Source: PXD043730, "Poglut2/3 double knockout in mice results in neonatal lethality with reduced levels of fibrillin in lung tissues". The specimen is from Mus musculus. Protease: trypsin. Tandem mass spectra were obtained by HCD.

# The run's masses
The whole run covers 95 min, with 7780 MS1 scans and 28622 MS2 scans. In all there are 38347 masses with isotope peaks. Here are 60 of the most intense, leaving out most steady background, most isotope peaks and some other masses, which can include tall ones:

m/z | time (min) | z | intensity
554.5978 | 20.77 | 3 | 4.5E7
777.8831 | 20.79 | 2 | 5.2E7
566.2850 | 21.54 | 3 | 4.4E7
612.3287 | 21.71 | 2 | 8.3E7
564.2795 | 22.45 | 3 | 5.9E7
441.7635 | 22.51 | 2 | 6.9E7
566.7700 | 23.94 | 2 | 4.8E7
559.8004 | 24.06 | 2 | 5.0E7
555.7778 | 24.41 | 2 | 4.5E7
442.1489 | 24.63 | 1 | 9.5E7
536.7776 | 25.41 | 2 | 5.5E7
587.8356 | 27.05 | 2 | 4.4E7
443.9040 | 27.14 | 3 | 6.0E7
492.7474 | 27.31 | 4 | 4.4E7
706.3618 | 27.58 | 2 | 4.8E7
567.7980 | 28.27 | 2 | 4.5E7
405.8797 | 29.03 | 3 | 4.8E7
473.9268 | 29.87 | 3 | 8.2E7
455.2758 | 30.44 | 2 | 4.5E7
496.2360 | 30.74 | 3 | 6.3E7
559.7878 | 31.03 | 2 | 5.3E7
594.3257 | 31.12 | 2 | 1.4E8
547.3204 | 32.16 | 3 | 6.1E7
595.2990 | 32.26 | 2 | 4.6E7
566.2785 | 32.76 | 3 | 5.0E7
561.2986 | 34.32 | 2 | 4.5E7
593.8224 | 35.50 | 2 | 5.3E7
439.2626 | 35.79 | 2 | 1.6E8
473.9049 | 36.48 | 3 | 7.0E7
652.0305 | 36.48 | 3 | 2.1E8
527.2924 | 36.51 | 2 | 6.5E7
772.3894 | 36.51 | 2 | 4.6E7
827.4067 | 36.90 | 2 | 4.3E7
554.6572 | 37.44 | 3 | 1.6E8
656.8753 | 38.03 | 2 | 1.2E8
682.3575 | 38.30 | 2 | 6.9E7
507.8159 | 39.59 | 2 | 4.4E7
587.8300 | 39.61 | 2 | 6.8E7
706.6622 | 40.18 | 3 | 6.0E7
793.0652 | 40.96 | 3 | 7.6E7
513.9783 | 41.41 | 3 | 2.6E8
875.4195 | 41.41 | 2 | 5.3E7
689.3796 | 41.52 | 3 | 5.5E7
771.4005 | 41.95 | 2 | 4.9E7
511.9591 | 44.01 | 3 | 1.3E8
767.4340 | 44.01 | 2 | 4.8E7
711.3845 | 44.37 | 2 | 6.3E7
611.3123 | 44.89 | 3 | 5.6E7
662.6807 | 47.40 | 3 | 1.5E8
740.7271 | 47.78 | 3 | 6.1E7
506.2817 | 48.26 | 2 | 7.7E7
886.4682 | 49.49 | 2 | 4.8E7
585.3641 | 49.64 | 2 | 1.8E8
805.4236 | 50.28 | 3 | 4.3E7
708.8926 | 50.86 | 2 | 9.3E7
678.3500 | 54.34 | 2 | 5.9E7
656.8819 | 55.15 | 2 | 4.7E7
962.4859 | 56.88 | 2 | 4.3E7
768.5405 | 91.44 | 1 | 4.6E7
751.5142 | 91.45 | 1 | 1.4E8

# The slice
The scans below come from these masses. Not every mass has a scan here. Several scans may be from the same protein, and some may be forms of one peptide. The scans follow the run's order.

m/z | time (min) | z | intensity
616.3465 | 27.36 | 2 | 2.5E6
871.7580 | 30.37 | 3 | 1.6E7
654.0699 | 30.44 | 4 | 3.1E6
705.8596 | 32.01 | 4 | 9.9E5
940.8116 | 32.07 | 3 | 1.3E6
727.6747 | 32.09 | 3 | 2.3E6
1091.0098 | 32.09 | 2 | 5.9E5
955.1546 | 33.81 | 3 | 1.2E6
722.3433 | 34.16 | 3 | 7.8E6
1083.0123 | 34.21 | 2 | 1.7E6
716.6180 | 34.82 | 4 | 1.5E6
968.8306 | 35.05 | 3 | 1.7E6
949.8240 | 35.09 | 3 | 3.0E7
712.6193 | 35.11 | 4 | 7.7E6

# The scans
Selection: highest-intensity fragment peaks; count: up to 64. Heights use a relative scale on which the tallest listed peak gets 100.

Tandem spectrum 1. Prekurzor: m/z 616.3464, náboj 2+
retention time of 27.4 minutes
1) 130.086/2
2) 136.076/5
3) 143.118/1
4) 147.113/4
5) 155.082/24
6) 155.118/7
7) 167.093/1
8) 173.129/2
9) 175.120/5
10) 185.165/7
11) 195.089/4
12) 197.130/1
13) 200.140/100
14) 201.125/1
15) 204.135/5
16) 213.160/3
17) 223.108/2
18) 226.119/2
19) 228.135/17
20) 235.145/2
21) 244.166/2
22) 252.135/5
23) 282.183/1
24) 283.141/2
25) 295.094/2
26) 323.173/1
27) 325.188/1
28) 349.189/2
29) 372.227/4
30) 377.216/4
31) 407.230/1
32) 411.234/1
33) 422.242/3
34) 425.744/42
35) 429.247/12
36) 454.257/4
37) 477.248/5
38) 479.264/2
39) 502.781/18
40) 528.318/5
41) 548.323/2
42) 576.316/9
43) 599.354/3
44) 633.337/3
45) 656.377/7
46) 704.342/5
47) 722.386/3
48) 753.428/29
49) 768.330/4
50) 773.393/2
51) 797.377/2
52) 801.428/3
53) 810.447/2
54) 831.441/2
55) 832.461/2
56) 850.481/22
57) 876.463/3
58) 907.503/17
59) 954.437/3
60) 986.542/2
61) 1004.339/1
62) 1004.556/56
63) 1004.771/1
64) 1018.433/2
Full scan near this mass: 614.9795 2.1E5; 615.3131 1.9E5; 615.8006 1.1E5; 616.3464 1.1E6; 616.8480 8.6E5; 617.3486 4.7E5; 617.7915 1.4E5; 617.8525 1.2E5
Suggested sequence: [+57.0215]-GLPGPPGAVGPAGK (confidence 0.70)
Protein: Collagen alpha-1(I) chain (Col1a1, P11087), if the peptide is right
Fragment ions: y1-NH3 = 130.086, y1 = 147.113, internal PG = 155.082, a2 = 200.140, y2 = 204.135, internal PGA = 226.119, b2 = 228.135, internal PGP = 252.135, internal GPAG = 283.141, internal PPGA = 323.173, b3 = 325.188, internal PGPP = 349.189, y4 = 372.227, y9++ = 377.216, internal PPGAV = 422.242, y10++ = 425.744, y5 = 429.247, y11++ = 454.257, internal PGPPGA = 477.248, b5 = 479.264, y12++ = 502.781, y6 = 528.318, a6 = 548.323, b6 = 576.316, y7 = 599.354, b7 = 633.337, y8 = 656.377, y9 = 753.428, y10 = 850.481, y11 = 907.503, y12 = 1004.556

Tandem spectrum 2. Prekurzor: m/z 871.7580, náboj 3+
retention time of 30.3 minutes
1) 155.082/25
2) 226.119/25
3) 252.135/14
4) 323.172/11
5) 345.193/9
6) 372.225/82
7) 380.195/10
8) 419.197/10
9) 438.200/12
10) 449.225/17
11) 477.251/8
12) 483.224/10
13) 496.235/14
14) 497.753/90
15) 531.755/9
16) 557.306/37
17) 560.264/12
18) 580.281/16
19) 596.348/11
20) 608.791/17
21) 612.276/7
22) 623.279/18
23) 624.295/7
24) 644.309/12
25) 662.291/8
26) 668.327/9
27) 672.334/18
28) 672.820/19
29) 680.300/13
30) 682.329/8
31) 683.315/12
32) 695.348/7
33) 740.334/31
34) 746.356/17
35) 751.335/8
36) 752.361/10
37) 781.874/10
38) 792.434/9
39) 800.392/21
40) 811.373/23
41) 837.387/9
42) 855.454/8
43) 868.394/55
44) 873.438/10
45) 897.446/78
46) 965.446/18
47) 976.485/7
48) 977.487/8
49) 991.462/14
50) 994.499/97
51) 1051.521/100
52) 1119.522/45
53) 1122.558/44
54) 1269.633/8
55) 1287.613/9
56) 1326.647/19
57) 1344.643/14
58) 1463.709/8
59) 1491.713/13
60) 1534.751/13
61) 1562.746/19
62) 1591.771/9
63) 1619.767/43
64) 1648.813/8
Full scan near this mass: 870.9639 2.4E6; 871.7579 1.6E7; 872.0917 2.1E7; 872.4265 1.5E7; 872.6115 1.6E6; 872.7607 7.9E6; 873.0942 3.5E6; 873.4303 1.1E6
Suggested sequence: GAPGDRGEAGPPGPAGFAGPPGADGQPGAK (confidence 0.98)
Protein: Collagen alpha-1(I) chain (Col1a1, P11087)
Fragment ions: internal PG = 155.082, b3 = 226.119, internal GPP = 252.135, internal AGPP = 323.172, y4 = 372.225, internal PGPAG = 380.195, internal PPGAD = 438.200, y10++ = 449.225, internal PPGPAG = 477.251, b11++ = 483.224, y11++ = 497.753, b12++ = 531.755, y6 = 557.306, b13++ = 560.264, b14++ = 608.791, internal PGDRGE = 612.276, b15++ = 644.309, y7 = 672.334, b16++ = 672.820, b8 = 740.334, b17++ = 746.356, b18++ = 781.874, y9 = 800.392, b9 = 811.373, b10 = 868.394, y20++ = 873.438, y10 = 897.446, b11 = 965.446, y11-H2O = 976.485, y11-H2O 13C = 977.487, y11 = 994.499, y12 = 1051.521, b13 = 1119.522, y13 = 1122.558, y14 = 1269.633, b15 = 1287.613, y15 = 1326.647, b16 = 1344.643, a17 = 1463.709, b17 = 1491.713, a18 = 1534.751, b18 = 1562.746, a19 = 1591.771, b19 = 1619.767, y19 = 1648.813

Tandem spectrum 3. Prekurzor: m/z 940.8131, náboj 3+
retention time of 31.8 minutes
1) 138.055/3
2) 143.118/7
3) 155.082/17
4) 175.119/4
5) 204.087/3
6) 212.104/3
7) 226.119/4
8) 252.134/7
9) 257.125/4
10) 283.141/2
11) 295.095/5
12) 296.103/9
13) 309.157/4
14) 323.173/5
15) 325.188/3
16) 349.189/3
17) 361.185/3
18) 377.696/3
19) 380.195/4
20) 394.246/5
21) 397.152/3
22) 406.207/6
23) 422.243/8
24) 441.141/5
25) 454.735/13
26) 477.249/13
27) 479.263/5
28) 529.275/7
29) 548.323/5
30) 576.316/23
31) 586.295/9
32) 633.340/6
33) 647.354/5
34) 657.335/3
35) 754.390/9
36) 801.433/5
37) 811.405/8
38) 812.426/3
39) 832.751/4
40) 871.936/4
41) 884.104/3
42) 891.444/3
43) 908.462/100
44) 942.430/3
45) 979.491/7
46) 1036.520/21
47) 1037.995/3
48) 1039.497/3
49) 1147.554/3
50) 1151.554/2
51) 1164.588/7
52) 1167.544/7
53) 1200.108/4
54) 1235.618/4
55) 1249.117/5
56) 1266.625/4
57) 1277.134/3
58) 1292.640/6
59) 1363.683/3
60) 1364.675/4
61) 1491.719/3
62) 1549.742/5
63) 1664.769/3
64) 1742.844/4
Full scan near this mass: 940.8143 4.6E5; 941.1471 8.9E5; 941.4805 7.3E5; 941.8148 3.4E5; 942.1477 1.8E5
Suggested sequence: GLPGPPGAVGPAGKDGEAGAQGAPGPAGPAGER (confidence 0.99)
Protein: Collagen alpha-1(I) chain (Col1a1, P11087)
Fragment ions: a2 = 143.118, internal PG = 155.082, y1 = 175.119, internal PGA = 226.119, internal PGP = 252.134, internal GAQ = 257.125, internal GPAG = 283.141, internal GPPG = 309.157, internal PPGA = 323.173, b4 = 325.188, internal PGPP = 349.189, y3 = 361.185, y8++ = 377.696, internal PGPAG = 380.195, a5 = 394.246, y9++ = 406.207, b5 = 422.243, y10++ = 454.735, internal PGPPGA = 477.249, internal PPGAVG = 479.263, y5 = 529.275, a7 = 548.323, b7 = 576.316, y6 = 586.295, b8 = 647.354, y7 = 657.335, y8 = 754.390, y9 = 811.405, y31+++ = 884.104, y10-NH3 = 891.444, y10 = 908.462, y11 = 979.491, y12 = 1036.520, y24++ = 1037.995, y13-NH3 = 1147.554, y27++ = 1151.554, y13 = 1164.588, y28++ = 1200.108, y14 = 1235.618, y30++ = 1277.134, y15 = 1292.640, y16 = 1363.683, y16 13C = 1364.675, y18 = 1549.742, y19 = 1664.769

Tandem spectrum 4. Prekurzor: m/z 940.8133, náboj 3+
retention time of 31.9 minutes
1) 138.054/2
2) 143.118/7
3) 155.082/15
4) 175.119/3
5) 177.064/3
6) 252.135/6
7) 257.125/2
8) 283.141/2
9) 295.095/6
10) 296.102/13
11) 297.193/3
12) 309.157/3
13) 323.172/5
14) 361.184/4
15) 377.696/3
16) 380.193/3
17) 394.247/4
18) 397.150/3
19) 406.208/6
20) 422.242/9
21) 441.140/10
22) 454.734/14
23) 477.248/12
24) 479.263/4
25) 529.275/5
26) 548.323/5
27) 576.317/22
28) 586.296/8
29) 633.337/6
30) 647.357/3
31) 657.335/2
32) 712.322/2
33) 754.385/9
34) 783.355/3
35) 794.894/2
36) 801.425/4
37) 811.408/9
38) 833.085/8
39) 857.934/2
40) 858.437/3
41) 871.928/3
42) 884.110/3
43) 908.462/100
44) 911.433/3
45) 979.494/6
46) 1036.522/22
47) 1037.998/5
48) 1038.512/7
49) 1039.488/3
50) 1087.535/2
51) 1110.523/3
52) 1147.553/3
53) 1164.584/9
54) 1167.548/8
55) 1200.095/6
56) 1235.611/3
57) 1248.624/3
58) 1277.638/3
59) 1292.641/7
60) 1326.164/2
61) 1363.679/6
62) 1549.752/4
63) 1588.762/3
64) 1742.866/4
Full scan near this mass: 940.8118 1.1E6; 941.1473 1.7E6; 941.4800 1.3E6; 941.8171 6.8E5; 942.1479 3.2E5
Same precursor as scan 3 and at about the same time. Shared peaks include that scan's y13, y14, y15, y16, y18, y24++, y28++ and y31+++.
Suggested sequence: GLPGPPGAVGPAGKDGEAGAQGAPGPAGPAGER (confidence 0.99)
Protein: Collagen alpha-1(I) chain (Col1a1, P11087)
Fragment ions: a2 = 143.118, internal PG = 155.082, y1 = 175.119, internal PGP = 252.135, internal GAQ = 257.125, internal GPAG = 283.141, internal GPPG = 309.157, internal PPGA = 323.172, y3 = 361.184, y8++ = 377.696, internal PGPAG = 380.193, a5 = 394.247, y9++ = 406.208, b5 = 422.242, y10++ = 454.734, internal PGPPGA = 477.248, internal PPGAVG = 479.263, y5 = 529.275, a7 = 548.323, b7 = 576.317, y6 = 586.296, b8 = 647.357, y7 = 657.335, y8 = 754.385, y9 = 811.408, y31+++ = 884.110, y10 = 908.462, y11 = 979.494, y12 = 1036.522, y24++ = 1037.998, y25++ = 1087.535, y13-NH3 = 1147.553, y13 = 1164.584, y28++ = 1200.095, y14 = 1235.611, y29++ = 1248.624, y15 = 1292.641, y16 = 1363.679, y18 = 1549.752

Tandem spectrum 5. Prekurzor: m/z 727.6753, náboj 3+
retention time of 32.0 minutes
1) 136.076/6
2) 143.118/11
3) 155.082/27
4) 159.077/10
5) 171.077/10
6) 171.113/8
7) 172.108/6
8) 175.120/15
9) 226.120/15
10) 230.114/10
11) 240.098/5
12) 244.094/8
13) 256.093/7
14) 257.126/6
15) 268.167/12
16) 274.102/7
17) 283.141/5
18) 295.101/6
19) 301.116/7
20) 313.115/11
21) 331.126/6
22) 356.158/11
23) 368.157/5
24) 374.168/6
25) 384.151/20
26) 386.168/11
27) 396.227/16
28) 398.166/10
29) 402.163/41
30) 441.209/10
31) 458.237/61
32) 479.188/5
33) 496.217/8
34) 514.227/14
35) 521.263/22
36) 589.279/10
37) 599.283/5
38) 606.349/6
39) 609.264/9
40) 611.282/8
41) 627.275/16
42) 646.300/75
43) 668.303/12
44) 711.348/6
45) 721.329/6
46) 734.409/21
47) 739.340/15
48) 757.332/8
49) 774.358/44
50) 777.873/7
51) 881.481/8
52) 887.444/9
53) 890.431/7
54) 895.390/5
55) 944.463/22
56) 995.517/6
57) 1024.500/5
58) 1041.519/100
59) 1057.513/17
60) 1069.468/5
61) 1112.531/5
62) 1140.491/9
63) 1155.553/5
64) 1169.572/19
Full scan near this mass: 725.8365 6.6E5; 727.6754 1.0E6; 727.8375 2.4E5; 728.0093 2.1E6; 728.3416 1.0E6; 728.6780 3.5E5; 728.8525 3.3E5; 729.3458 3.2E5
Suggested sequence: GDTGAPGAP[+15.9949]GSQGAPGLQGMPGER (confidence 0.99)
Protein: Collagen alpha-1(I) chain (Col1a1, P11087)
Fragment ions: internal GL-CO = 143.118, internal PG = 155.082, internal TG = 159.077, internal P[+15.9949]G = 171.077, internal GL = 171.113, y1 = 175.120, internal GAP = 226.120, internal TGA = 230.114, b3-H2O = 256.093, internal QGA = 257.126, internal PGL = 268.167, b3 = 274.102, internal GAPG = 283.141, b4-H2O = 313.115, b4 = 331.126, a5 = 374.168, b5-H2O = 384.151, internal P[+15.9949]GSQ = 386.168, internal PGLQ = 396.227, b5 = 402.163, y4-NH3 = 441.209, y4 = 458.237, internal P[+15.9949]GSQGA = 514.227, y10++ = 521.263, y5 = 589.279, a8 = 599.283, b8-H2O = 609.264, b8 = 627.275, y6 = 646.300, y7-NH3 = 757.332, y7 = 774.358, y16++ = 777.873, y8 = 887.444, y19++ = 890.431, y9 = 944.463, y10-NH3 = 1024.500, y10 = 1041.519, b14 = 1140.491, y12 = 1169.572

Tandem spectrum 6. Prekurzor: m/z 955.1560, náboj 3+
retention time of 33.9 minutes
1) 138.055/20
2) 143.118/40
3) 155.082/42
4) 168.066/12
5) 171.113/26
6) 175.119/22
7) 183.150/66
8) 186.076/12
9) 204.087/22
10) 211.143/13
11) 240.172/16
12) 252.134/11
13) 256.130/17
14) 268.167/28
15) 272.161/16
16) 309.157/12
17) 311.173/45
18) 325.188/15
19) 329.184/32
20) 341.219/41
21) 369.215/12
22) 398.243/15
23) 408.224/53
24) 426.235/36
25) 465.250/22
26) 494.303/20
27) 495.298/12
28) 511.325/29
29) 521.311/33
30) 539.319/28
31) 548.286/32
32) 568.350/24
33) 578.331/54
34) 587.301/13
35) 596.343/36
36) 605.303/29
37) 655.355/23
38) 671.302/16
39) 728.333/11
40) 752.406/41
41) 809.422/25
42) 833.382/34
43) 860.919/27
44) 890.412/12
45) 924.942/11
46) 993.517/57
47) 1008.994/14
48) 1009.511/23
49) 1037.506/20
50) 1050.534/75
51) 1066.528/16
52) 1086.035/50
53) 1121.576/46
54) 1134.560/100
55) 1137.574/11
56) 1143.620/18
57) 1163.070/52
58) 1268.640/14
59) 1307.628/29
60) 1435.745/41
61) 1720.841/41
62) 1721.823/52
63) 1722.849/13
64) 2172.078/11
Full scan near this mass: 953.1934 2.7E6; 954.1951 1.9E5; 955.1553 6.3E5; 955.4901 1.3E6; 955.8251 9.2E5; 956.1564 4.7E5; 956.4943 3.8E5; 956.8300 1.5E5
Suggested sequence: GLTGPIGPPGPAGAP[+15.9949]GDKGEAGPSGPPGPTGAR (confidence 0.70)
Protein: Collagen alpha-1(I) chain (Col1a1, P11087), if the peptide is right
Fragment ions: a2 = 143.118, internal GP = 155.082, b2 = 171.113, y1 = 175.119, internal PI-CO = 183.150, internal PI = 211.143, internal GPP = 252.134, internal TGP = 256.130, internal GPI = 268.167, b3 = 272.161, internal GPPG = 309.157, b4-H2O = 311.173, internal GPIG = 325.188, b4 = 329.184, internal LTGP = 369.215, a5 = 398.243, b5-H2O = 408.224, b5 = 426.235, a6 = 511.325, b6-H2O = 521.311, b6 = 539.319, a7 = 568.350, b7-H2O = 578.331, b7 = 596.343, y7 = 655.355, y8 = 752.406, y9 = 809.422, y19++ = 860.919, y21++ = 924.942, y11 = 993.517, y23++ = 1008.994, y24++ = 1037.506, y12 = 1050.534, y25++ = 1086.035, y13 = 1121.576, y26++ = 1134.560, b14 = 1143.620, y27++ = 1163.070, y15 = 1307.628, y16 = 1435.745, y19 = 1720.841

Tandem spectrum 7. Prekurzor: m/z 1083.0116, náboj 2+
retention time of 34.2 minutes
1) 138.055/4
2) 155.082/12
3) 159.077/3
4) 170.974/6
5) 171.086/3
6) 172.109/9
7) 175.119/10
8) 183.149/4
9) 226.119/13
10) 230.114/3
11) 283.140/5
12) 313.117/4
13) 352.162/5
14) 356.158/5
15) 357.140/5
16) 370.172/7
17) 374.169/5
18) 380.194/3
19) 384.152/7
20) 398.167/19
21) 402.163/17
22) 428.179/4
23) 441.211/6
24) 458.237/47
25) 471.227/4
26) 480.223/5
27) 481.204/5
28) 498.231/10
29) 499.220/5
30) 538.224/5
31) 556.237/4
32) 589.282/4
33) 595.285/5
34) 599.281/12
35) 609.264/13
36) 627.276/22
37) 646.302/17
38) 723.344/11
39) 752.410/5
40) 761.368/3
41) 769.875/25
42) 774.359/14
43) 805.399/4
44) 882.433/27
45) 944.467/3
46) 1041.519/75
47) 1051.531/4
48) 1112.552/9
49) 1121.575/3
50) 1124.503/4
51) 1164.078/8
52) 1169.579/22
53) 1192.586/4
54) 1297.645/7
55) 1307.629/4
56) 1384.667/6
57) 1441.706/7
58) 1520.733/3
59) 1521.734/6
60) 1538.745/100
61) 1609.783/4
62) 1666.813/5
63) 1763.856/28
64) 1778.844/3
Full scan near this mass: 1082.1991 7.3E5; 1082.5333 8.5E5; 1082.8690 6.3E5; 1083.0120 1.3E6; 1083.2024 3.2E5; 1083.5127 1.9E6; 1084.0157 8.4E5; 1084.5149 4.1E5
Against scan 5, this peptide measures about 16.00 Da lighter. Shared peaks include scan 5's y1, y4, y5, y6, y7, y9, y10 and y12. Moved by the same mass, divided by the ion's charge: scan 5's b14 to 1124.503, y16++ to 769.875, y19++ to 882.433.
Suggested sequence: GDTGAPGAPGSQGAPGLQGMPGER (confidence 0.99)
Protein: Collagen alpha-1(I) chain (Col1a1, P11087)
Fragment ions: internal PG = 155.082, internal TG = 159.077, y1 = 175.119, internal GAP = 226.119, internal TGA = 230.114, internal GAPG = 283.140, b4-H2O = 313.117, internal PGSQ = 370.172, a5 = 374.169, internal PGAPG = 380.194, b5-H2O = 384.152, b5 = 402.163, y4-NH3 = 441.211, y4 = 458.237, b6-H2O = 481.204, internal PGSQGA = 498.231, b6 = 499.220, b7-H2O = 538.224, b7 = 556.237, y5 = 589.282, a8 = 599.281, b8-H2O = 609.264, b8 = 627.276, y6 = 646.302, y16-NH3++ = 761.368, y16++ = 769.875, y7 = 774.359, y17++ = 805.399, y19++ = 882.433, y9 = 944.467, y10 = 1041.519, y11 = 1112.552, b14 = 1124.503, y12 = 1169.579, y13 = 1297.645, y14 = 1384.667, y15 = 1441.706, y16-H2O = 1520.733, y16 = 1538.745, y17 = 1609.783, y18 = 1666.813, y19 = 1763.856

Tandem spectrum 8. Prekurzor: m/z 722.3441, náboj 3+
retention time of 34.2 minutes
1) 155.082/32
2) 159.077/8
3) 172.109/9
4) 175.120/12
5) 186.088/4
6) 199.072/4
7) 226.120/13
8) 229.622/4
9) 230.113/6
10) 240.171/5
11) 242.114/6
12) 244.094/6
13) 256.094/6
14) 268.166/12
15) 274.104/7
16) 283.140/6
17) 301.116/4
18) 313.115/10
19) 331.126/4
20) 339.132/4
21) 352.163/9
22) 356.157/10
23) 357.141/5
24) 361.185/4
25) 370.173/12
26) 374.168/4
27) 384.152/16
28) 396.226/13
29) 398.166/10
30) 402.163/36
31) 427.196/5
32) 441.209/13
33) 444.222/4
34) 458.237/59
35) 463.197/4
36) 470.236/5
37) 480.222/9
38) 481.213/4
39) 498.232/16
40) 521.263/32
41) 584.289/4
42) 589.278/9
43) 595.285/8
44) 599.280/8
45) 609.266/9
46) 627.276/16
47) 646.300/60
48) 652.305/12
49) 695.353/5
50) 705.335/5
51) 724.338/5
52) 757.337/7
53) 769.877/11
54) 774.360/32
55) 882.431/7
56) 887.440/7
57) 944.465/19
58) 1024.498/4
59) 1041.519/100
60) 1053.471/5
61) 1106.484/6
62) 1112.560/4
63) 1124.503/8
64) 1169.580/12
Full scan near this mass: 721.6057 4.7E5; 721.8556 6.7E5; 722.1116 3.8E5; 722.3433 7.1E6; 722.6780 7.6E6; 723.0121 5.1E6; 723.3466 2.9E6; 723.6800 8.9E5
The same neutral mass as scan 7, at another charge and at about the same time. Recurring here: that scan's y6, y7, y9, y10, y11, y12, y16++ and y19++.
Suggested sequence: GDTGAPGAPGSQGAPGLQGMPGER (confidence 0.99)
Protein: Collagen alpha-1(I) chain (Col1a1, P11087)
Fragment ions: internal PG = 155.082, internal TG = 159.077, y1 = 175.120, internal QG = 186.088, internal GAP = 226.120, y4++ = 229.622, internal TGA = 230.113, internal PGS = 242.114, b3-H2O = 256.094, internal PGL = 268.166, b3 = 274.104, internal GAPG = 283.140, b4-H2O = 313.115, b4 = 331.126, y3 = 361.185, internal PGSQ = 370.173, a5 = 374.168, b5-H2O = 384.152, internal PGLQ = 396.226, b5 = 402.163, internal PGSQG = 427.196, y4-NH3 = 441.209, y8++ = 444.222, y4 = 458.237, internal PGSQGA = 498.232, y10++ = 521.263, internal PGLQGM = 584.289, y5 = 589.278, a8 = 599.280, b8-H2O = 609.266, b8 = 627.276, y6 = 646.300, y7-NH3 = 757.337, y16++ = 769.877, y7 = 774.360, y19++ = 882.431, y8 = 887.440, y9 = 944.465, y10-NH3 = 1024.498, y10 = 1041.519, b13 = 1053.471, b14-H2O = 1106.484, y11 = 1112.560, b14 = 1124.503, y12 = 1169.580

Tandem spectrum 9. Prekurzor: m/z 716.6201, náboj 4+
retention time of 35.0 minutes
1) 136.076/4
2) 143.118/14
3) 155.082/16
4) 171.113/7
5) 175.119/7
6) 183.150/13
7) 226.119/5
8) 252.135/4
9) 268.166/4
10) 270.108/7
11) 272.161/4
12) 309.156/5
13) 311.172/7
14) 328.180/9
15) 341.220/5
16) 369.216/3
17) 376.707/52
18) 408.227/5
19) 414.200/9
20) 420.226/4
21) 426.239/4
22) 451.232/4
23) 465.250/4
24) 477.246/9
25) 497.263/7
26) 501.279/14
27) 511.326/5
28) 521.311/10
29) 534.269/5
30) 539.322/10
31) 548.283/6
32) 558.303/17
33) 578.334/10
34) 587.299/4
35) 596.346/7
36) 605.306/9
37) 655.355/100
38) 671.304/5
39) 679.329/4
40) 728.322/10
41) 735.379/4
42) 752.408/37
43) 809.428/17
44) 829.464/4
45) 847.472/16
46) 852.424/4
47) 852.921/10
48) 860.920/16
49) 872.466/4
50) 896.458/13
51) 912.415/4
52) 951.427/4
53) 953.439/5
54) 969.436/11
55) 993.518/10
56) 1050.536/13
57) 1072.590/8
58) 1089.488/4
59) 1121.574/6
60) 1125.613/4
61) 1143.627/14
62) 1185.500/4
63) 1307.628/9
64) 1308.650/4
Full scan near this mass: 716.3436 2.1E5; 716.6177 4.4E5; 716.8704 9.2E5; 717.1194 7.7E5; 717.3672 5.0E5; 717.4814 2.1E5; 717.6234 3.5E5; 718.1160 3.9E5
Suggested sequence: GLTGPIGPPGPAGAP[+15.9949]GDKGEAGPSGPPGPTGAR (confidence 0.30)
Protein: Collagen alpha-1(I) chain (Col1a1, P11087), if the peptide is right
Fragment ions: a2 = 143.118, internal GP = 155.082, b2 = 171.113, y1 = 175.119, internal GPA = 226.119, internal GPP = 252.135, internal GPI = 268.166, b3 = 272.161, internal GPPG = 309.156, b4-H2O = 311.172, y7++ = 328.180, internal LTGP = 369.216, y8++ = 376.707, b5-H2O = 408.227, internal P[+15.9949]GDK = 414.200, internal PPGPA = 420.226, b5 = 426.239, internal PGPAGA = 451.232, internal PPGPAG = 477.246, y11++ = 497.263, y5 = 501.279, a6 = 511.326, b6-H2O = 521.311, b6 = 539.322, y6 = 558.303, b7-H2O = 578.334, b7 = 596.346, y7 = 655.355, y8-NH3 = 735.379, y8 = 752.408, y9 = 809.428, b10-H2O = 829.464, b10 = 847.472, y19++ = 860.920, y10 = 896.458, y11 = 993.518, y12 = 1050.536, b13 = 1072.590, y13 = 1121.574, b14-H2O = 1125.613, b14 = 1143.627, y15 = 1307.628

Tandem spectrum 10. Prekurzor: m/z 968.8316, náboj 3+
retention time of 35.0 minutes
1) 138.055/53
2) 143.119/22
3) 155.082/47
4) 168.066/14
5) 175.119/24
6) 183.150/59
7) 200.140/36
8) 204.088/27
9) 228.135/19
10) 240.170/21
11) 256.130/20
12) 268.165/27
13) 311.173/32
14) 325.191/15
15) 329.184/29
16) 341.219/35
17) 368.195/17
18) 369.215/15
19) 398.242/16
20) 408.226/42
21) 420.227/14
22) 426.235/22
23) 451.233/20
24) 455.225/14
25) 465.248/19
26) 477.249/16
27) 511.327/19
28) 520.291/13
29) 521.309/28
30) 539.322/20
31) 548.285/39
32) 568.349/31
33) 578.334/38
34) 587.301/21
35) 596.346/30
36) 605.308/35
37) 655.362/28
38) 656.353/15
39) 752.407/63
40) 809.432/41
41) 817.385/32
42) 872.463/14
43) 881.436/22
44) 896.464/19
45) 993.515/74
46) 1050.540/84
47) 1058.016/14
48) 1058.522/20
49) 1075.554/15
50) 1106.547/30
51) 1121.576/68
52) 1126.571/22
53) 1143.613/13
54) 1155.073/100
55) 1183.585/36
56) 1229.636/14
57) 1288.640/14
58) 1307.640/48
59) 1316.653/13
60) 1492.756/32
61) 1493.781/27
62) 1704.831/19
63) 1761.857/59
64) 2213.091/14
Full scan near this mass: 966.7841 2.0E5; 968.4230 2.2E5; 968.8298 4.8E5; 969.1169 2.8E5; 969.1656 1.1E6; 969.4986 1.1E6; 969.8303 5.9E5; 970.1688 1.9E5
Suggested sequence: GLTGPIGPPGPAGAPGDK[+57.0215]GEAGPSGPPGPTGAR (confidence 0.70)
Protein: Collagen alpha-1(I) chain (Col1a1, P11087), if the peptide is right
Fragment ions: a2 = 143.119, internal GP = 155.082, y1 = 175.119, internal TGP = 256.130, internal GPI = 268.165, b4-H2O = 311.173, internal GPIG = 325.191, b4 = 329.184, y8-NH3++ = 368.195, internal LTGP = 369.215, a5 = 398.242, b5-H2O = 408.226, internal PPGPA = 420.227, b5 = 426.235, internal PGPAGA = 451.233, internal PGDK[+57.0215] = 455.225, internal PPGPAG = 477.249, a6 = 511.327, b6-H2O = 521.309, b6 = 539.322, a7 = 568.349, b7-H2O = 578.334, b7 = 596.346, y7 = 655.362, y8 = 752.407, y9 = 809.432, y19++ = 881.436, y10 = 896.464, y11 = 993.515, y12 = 1050.540, y24++ = 1058.016, y24++ 13C = 1058.522, y25++ = 1106.547, y13 = 1121.576, b14 = 1143.613, y26++ = 1155.073, y27++ = 1183.585, y29++ = 1288.640, y15 = 1307.640, y16 = 1492.756, y19 = 1761.857

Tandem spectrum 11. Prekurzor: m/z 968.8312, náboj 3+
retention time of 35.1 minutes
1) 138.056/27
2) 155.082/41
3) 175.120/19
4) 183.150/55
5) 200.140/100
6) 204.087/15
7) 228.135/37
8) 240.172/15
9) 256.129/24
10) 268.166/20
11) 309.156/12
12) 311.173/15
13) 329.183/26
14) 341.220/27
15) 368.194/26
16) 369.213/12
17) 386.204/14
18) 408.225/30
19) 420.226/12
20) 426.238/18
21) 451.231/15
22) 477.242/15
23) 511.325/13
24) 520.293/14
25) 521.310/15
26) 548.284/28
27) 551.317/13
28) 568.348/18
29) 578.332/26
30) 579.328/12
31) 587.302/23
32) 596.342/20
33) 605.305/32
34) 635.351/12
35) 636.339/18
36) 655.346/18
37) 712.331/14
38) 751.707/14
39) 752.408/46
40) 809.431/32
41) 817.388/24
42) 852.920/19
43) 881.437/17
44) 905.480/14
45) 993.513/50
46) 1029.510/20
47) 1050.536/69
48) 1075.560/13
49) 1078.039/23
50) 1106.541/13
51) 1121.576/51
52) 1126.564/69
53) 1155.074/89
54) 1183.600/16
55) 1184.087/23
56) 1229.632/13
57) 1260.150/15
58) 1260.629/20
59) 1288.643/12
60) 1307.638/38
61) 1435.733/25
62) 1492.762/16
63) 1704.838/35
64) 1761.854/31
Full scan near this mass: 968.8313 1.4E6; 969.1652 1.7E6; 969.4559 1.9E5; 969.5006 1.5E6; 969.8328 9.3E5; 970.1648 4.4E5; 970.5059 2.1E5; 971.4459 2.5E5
Suggested sequence: [+57.0215]-GLTGPIGPPGPAGAPGDKGEAGPSGPPGPTGAR (confidence 0.60)
Protein: Collagen alpha-1(I) chain (Col1a1, P11087), if the peptide is right
Fragment ions: internal GP = 155.082, y1 = 175.120, a2 = 200.140, b2 = 228.135, internal TGP = 256.129, internal GPI = 268.166, internal GPPG = 309.156, b3-H2O = 311.173, b3 = 329.183, b4-H2O = 368.194, internal LTGP = 369.213, b4 = 386.204, internal PPGPA = 420.226, internal PGPAGA = 451.231, a6 = 568.348, b6-H2O = 578.332, b6 = 596.342, b7-H2O = 635.351, y7 = 655.346, y8 = 752.408, y9 = 809.431, y19++ = 852.920, y11 = 993.513, y24++ = 1029.510, y12 = 1050.536, y25++ = 1078.039, y13 = 1121.576, y26++ = 1126.564, y27++ = 1155.074, y29++ = 1260.150, y30++ = 1288.643, y15 = 1307.638, y16 = 1435.733, y19 = 1704.838

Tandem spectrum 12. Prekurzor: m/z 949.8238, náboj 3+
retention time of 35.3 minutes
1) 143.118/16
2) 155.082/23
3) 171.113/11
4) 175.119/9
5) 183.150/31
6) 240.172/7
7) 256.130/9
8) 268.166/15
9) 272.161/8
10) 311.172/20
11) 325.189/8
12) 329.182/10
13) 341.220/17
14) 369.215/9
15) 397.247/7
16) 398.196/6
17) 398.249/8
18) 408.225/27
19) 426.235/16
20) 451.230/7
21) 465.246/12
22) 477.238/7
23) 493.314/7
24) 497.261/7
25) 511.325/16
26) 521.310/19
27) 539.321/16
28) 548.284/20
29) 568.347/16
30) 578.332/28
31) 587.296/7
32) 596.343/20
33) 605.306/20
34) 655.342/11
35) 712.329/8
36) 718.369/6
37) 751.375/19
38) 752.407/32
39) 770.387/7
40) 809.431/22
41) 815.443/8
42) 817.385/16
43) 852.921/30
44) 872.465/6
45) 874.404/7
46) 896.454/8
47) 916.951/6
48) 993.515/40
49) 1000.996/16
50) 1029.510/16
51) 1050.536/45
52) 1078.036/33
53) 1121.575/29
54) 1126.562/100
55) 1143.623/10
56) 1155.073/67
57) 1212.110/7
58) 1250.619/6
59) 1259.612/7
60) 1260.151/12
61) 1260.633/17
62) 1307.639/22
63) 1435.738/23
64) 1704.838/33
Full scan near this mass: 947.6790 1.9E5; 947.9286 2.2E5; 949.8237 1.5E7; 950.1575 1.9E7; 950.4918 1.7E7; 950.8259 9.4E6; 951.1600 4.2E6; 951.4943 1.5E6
Suggested sequence: GLTGPIGPPGPAGAPGDKGEAGPSGPPGPTGAR (confidence 0.99)
Protein: Collagen alpha-1(I) chain (Col1a1, P11087)
Fragment ions: a2 = 143.118, internal GP = 155.082, b2 = 171.113, y1 = 175.119, internal TGP = 256.130, internal GPI = 268.166, b3 = 272.161, b4-H2O = 311.172, internal GPIG = 325.189, b4 = 329.182, internal LTGP = 369.215, b5-H2O = 408.225, b5 = 426.235, internal PGPAGA = 451.230, y11++ = 497.261, a6 = 511.325, b6-H2O = 521.310, b6 = 539.321, a7 = 568.347, b7-H2O = 578.332, b7 = 596.343, y16++ = 718.369, y8 = 752.407, y9 = 809.431, y19++ = 852.921, y10 = 896.454, y21++ = 916.951, y11 = 993.515, y23++ = 1000.996, y24++ = 1029.510, y12 = 1050.536, y25++ = 1078.036, y13 = 1121.575, y26++ = 1126.562, b14 = 1143.623, y27++ = 1155.073, y14 = 1250.619, y29++ = 1260.151, y15 = 1307.639, y16 = 1435.738, y19 = 1704.838

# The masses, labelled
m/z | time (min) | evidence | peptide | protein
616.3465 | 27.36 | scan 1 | [+57.0215]-GLPGPPGAVGPAGK (uncertain) | Col1a1, if the peptide is right
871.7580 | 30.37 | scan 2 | GAPGDRGEAGPPGPAGFAGPPGADGQPGAK | Col1a1
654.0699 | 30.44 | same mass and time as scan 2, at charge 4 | GAPGDRGEAGPPGPAGFAGPPGADGQPGAK | Col1a1
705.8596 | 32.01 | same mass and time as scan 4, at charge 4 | GLPGPPGAVGPAGKDGEAGAQGAPGPAGPAGER | Col1a1
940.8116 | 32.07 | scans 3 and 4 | GLPGPPGAVGPAGKDGEAGAQGAPGPAGPAGER | Col1a1
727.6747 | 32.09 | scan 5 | GDTGAPGAP[+15.9949]GSQGAPGLQGMPGER | Col1a1
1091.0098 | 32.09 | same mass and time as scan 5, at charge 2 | GDTGAPGAP[+15.9949]GSQGAPGLQGMPGER | Col1a1
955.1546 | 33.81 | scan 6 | GLTGPIGPPGPAGAP[+15.9949]GDKGEAGPSGPPGPTGAR (uncertain) | Col1a1, if the peptide is right
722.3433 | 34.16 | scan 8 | GDTGAPGAPGSQGAPGLQGMPGER | Col1a1
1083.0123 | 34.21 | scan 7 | GDTGAPGAPGSQGAPGLQGMPGER | Col1a1
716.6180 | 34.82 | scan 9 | GLTGPIGPPGPAGAP[+15.9949]GDKGEAGPSGPPGPTGAR (only a guess) | Col1a1, if the peptide is right
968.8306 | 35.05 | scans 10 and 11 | GLTGPIGPPGPAGAPGDK[+57.0215]GEAGPSGPPGPTGAR (uncertain) | Col1a1, if the peptide is right
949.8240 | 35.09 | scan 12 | GLTGPIGPPGPAGAPGDKGEAGPSGPPGPTGAR | Col1a1
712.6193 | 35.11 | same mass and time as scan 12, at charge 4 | GLTGPIGPPGPAGAPGDKGEAGPSGPPGPTGAR | Col1a1

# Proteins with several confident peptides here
- Scans 2, 3, 4, 5, 7, 8 and 12: 4 peptides of Collagen alpha-1(I) chain (Col1a1, P11087). These scans cover residues 588-620, 699-722 and 753-815 of its 1453 residues. Scans 1, 6, 9, 10 and 11 may belong here too.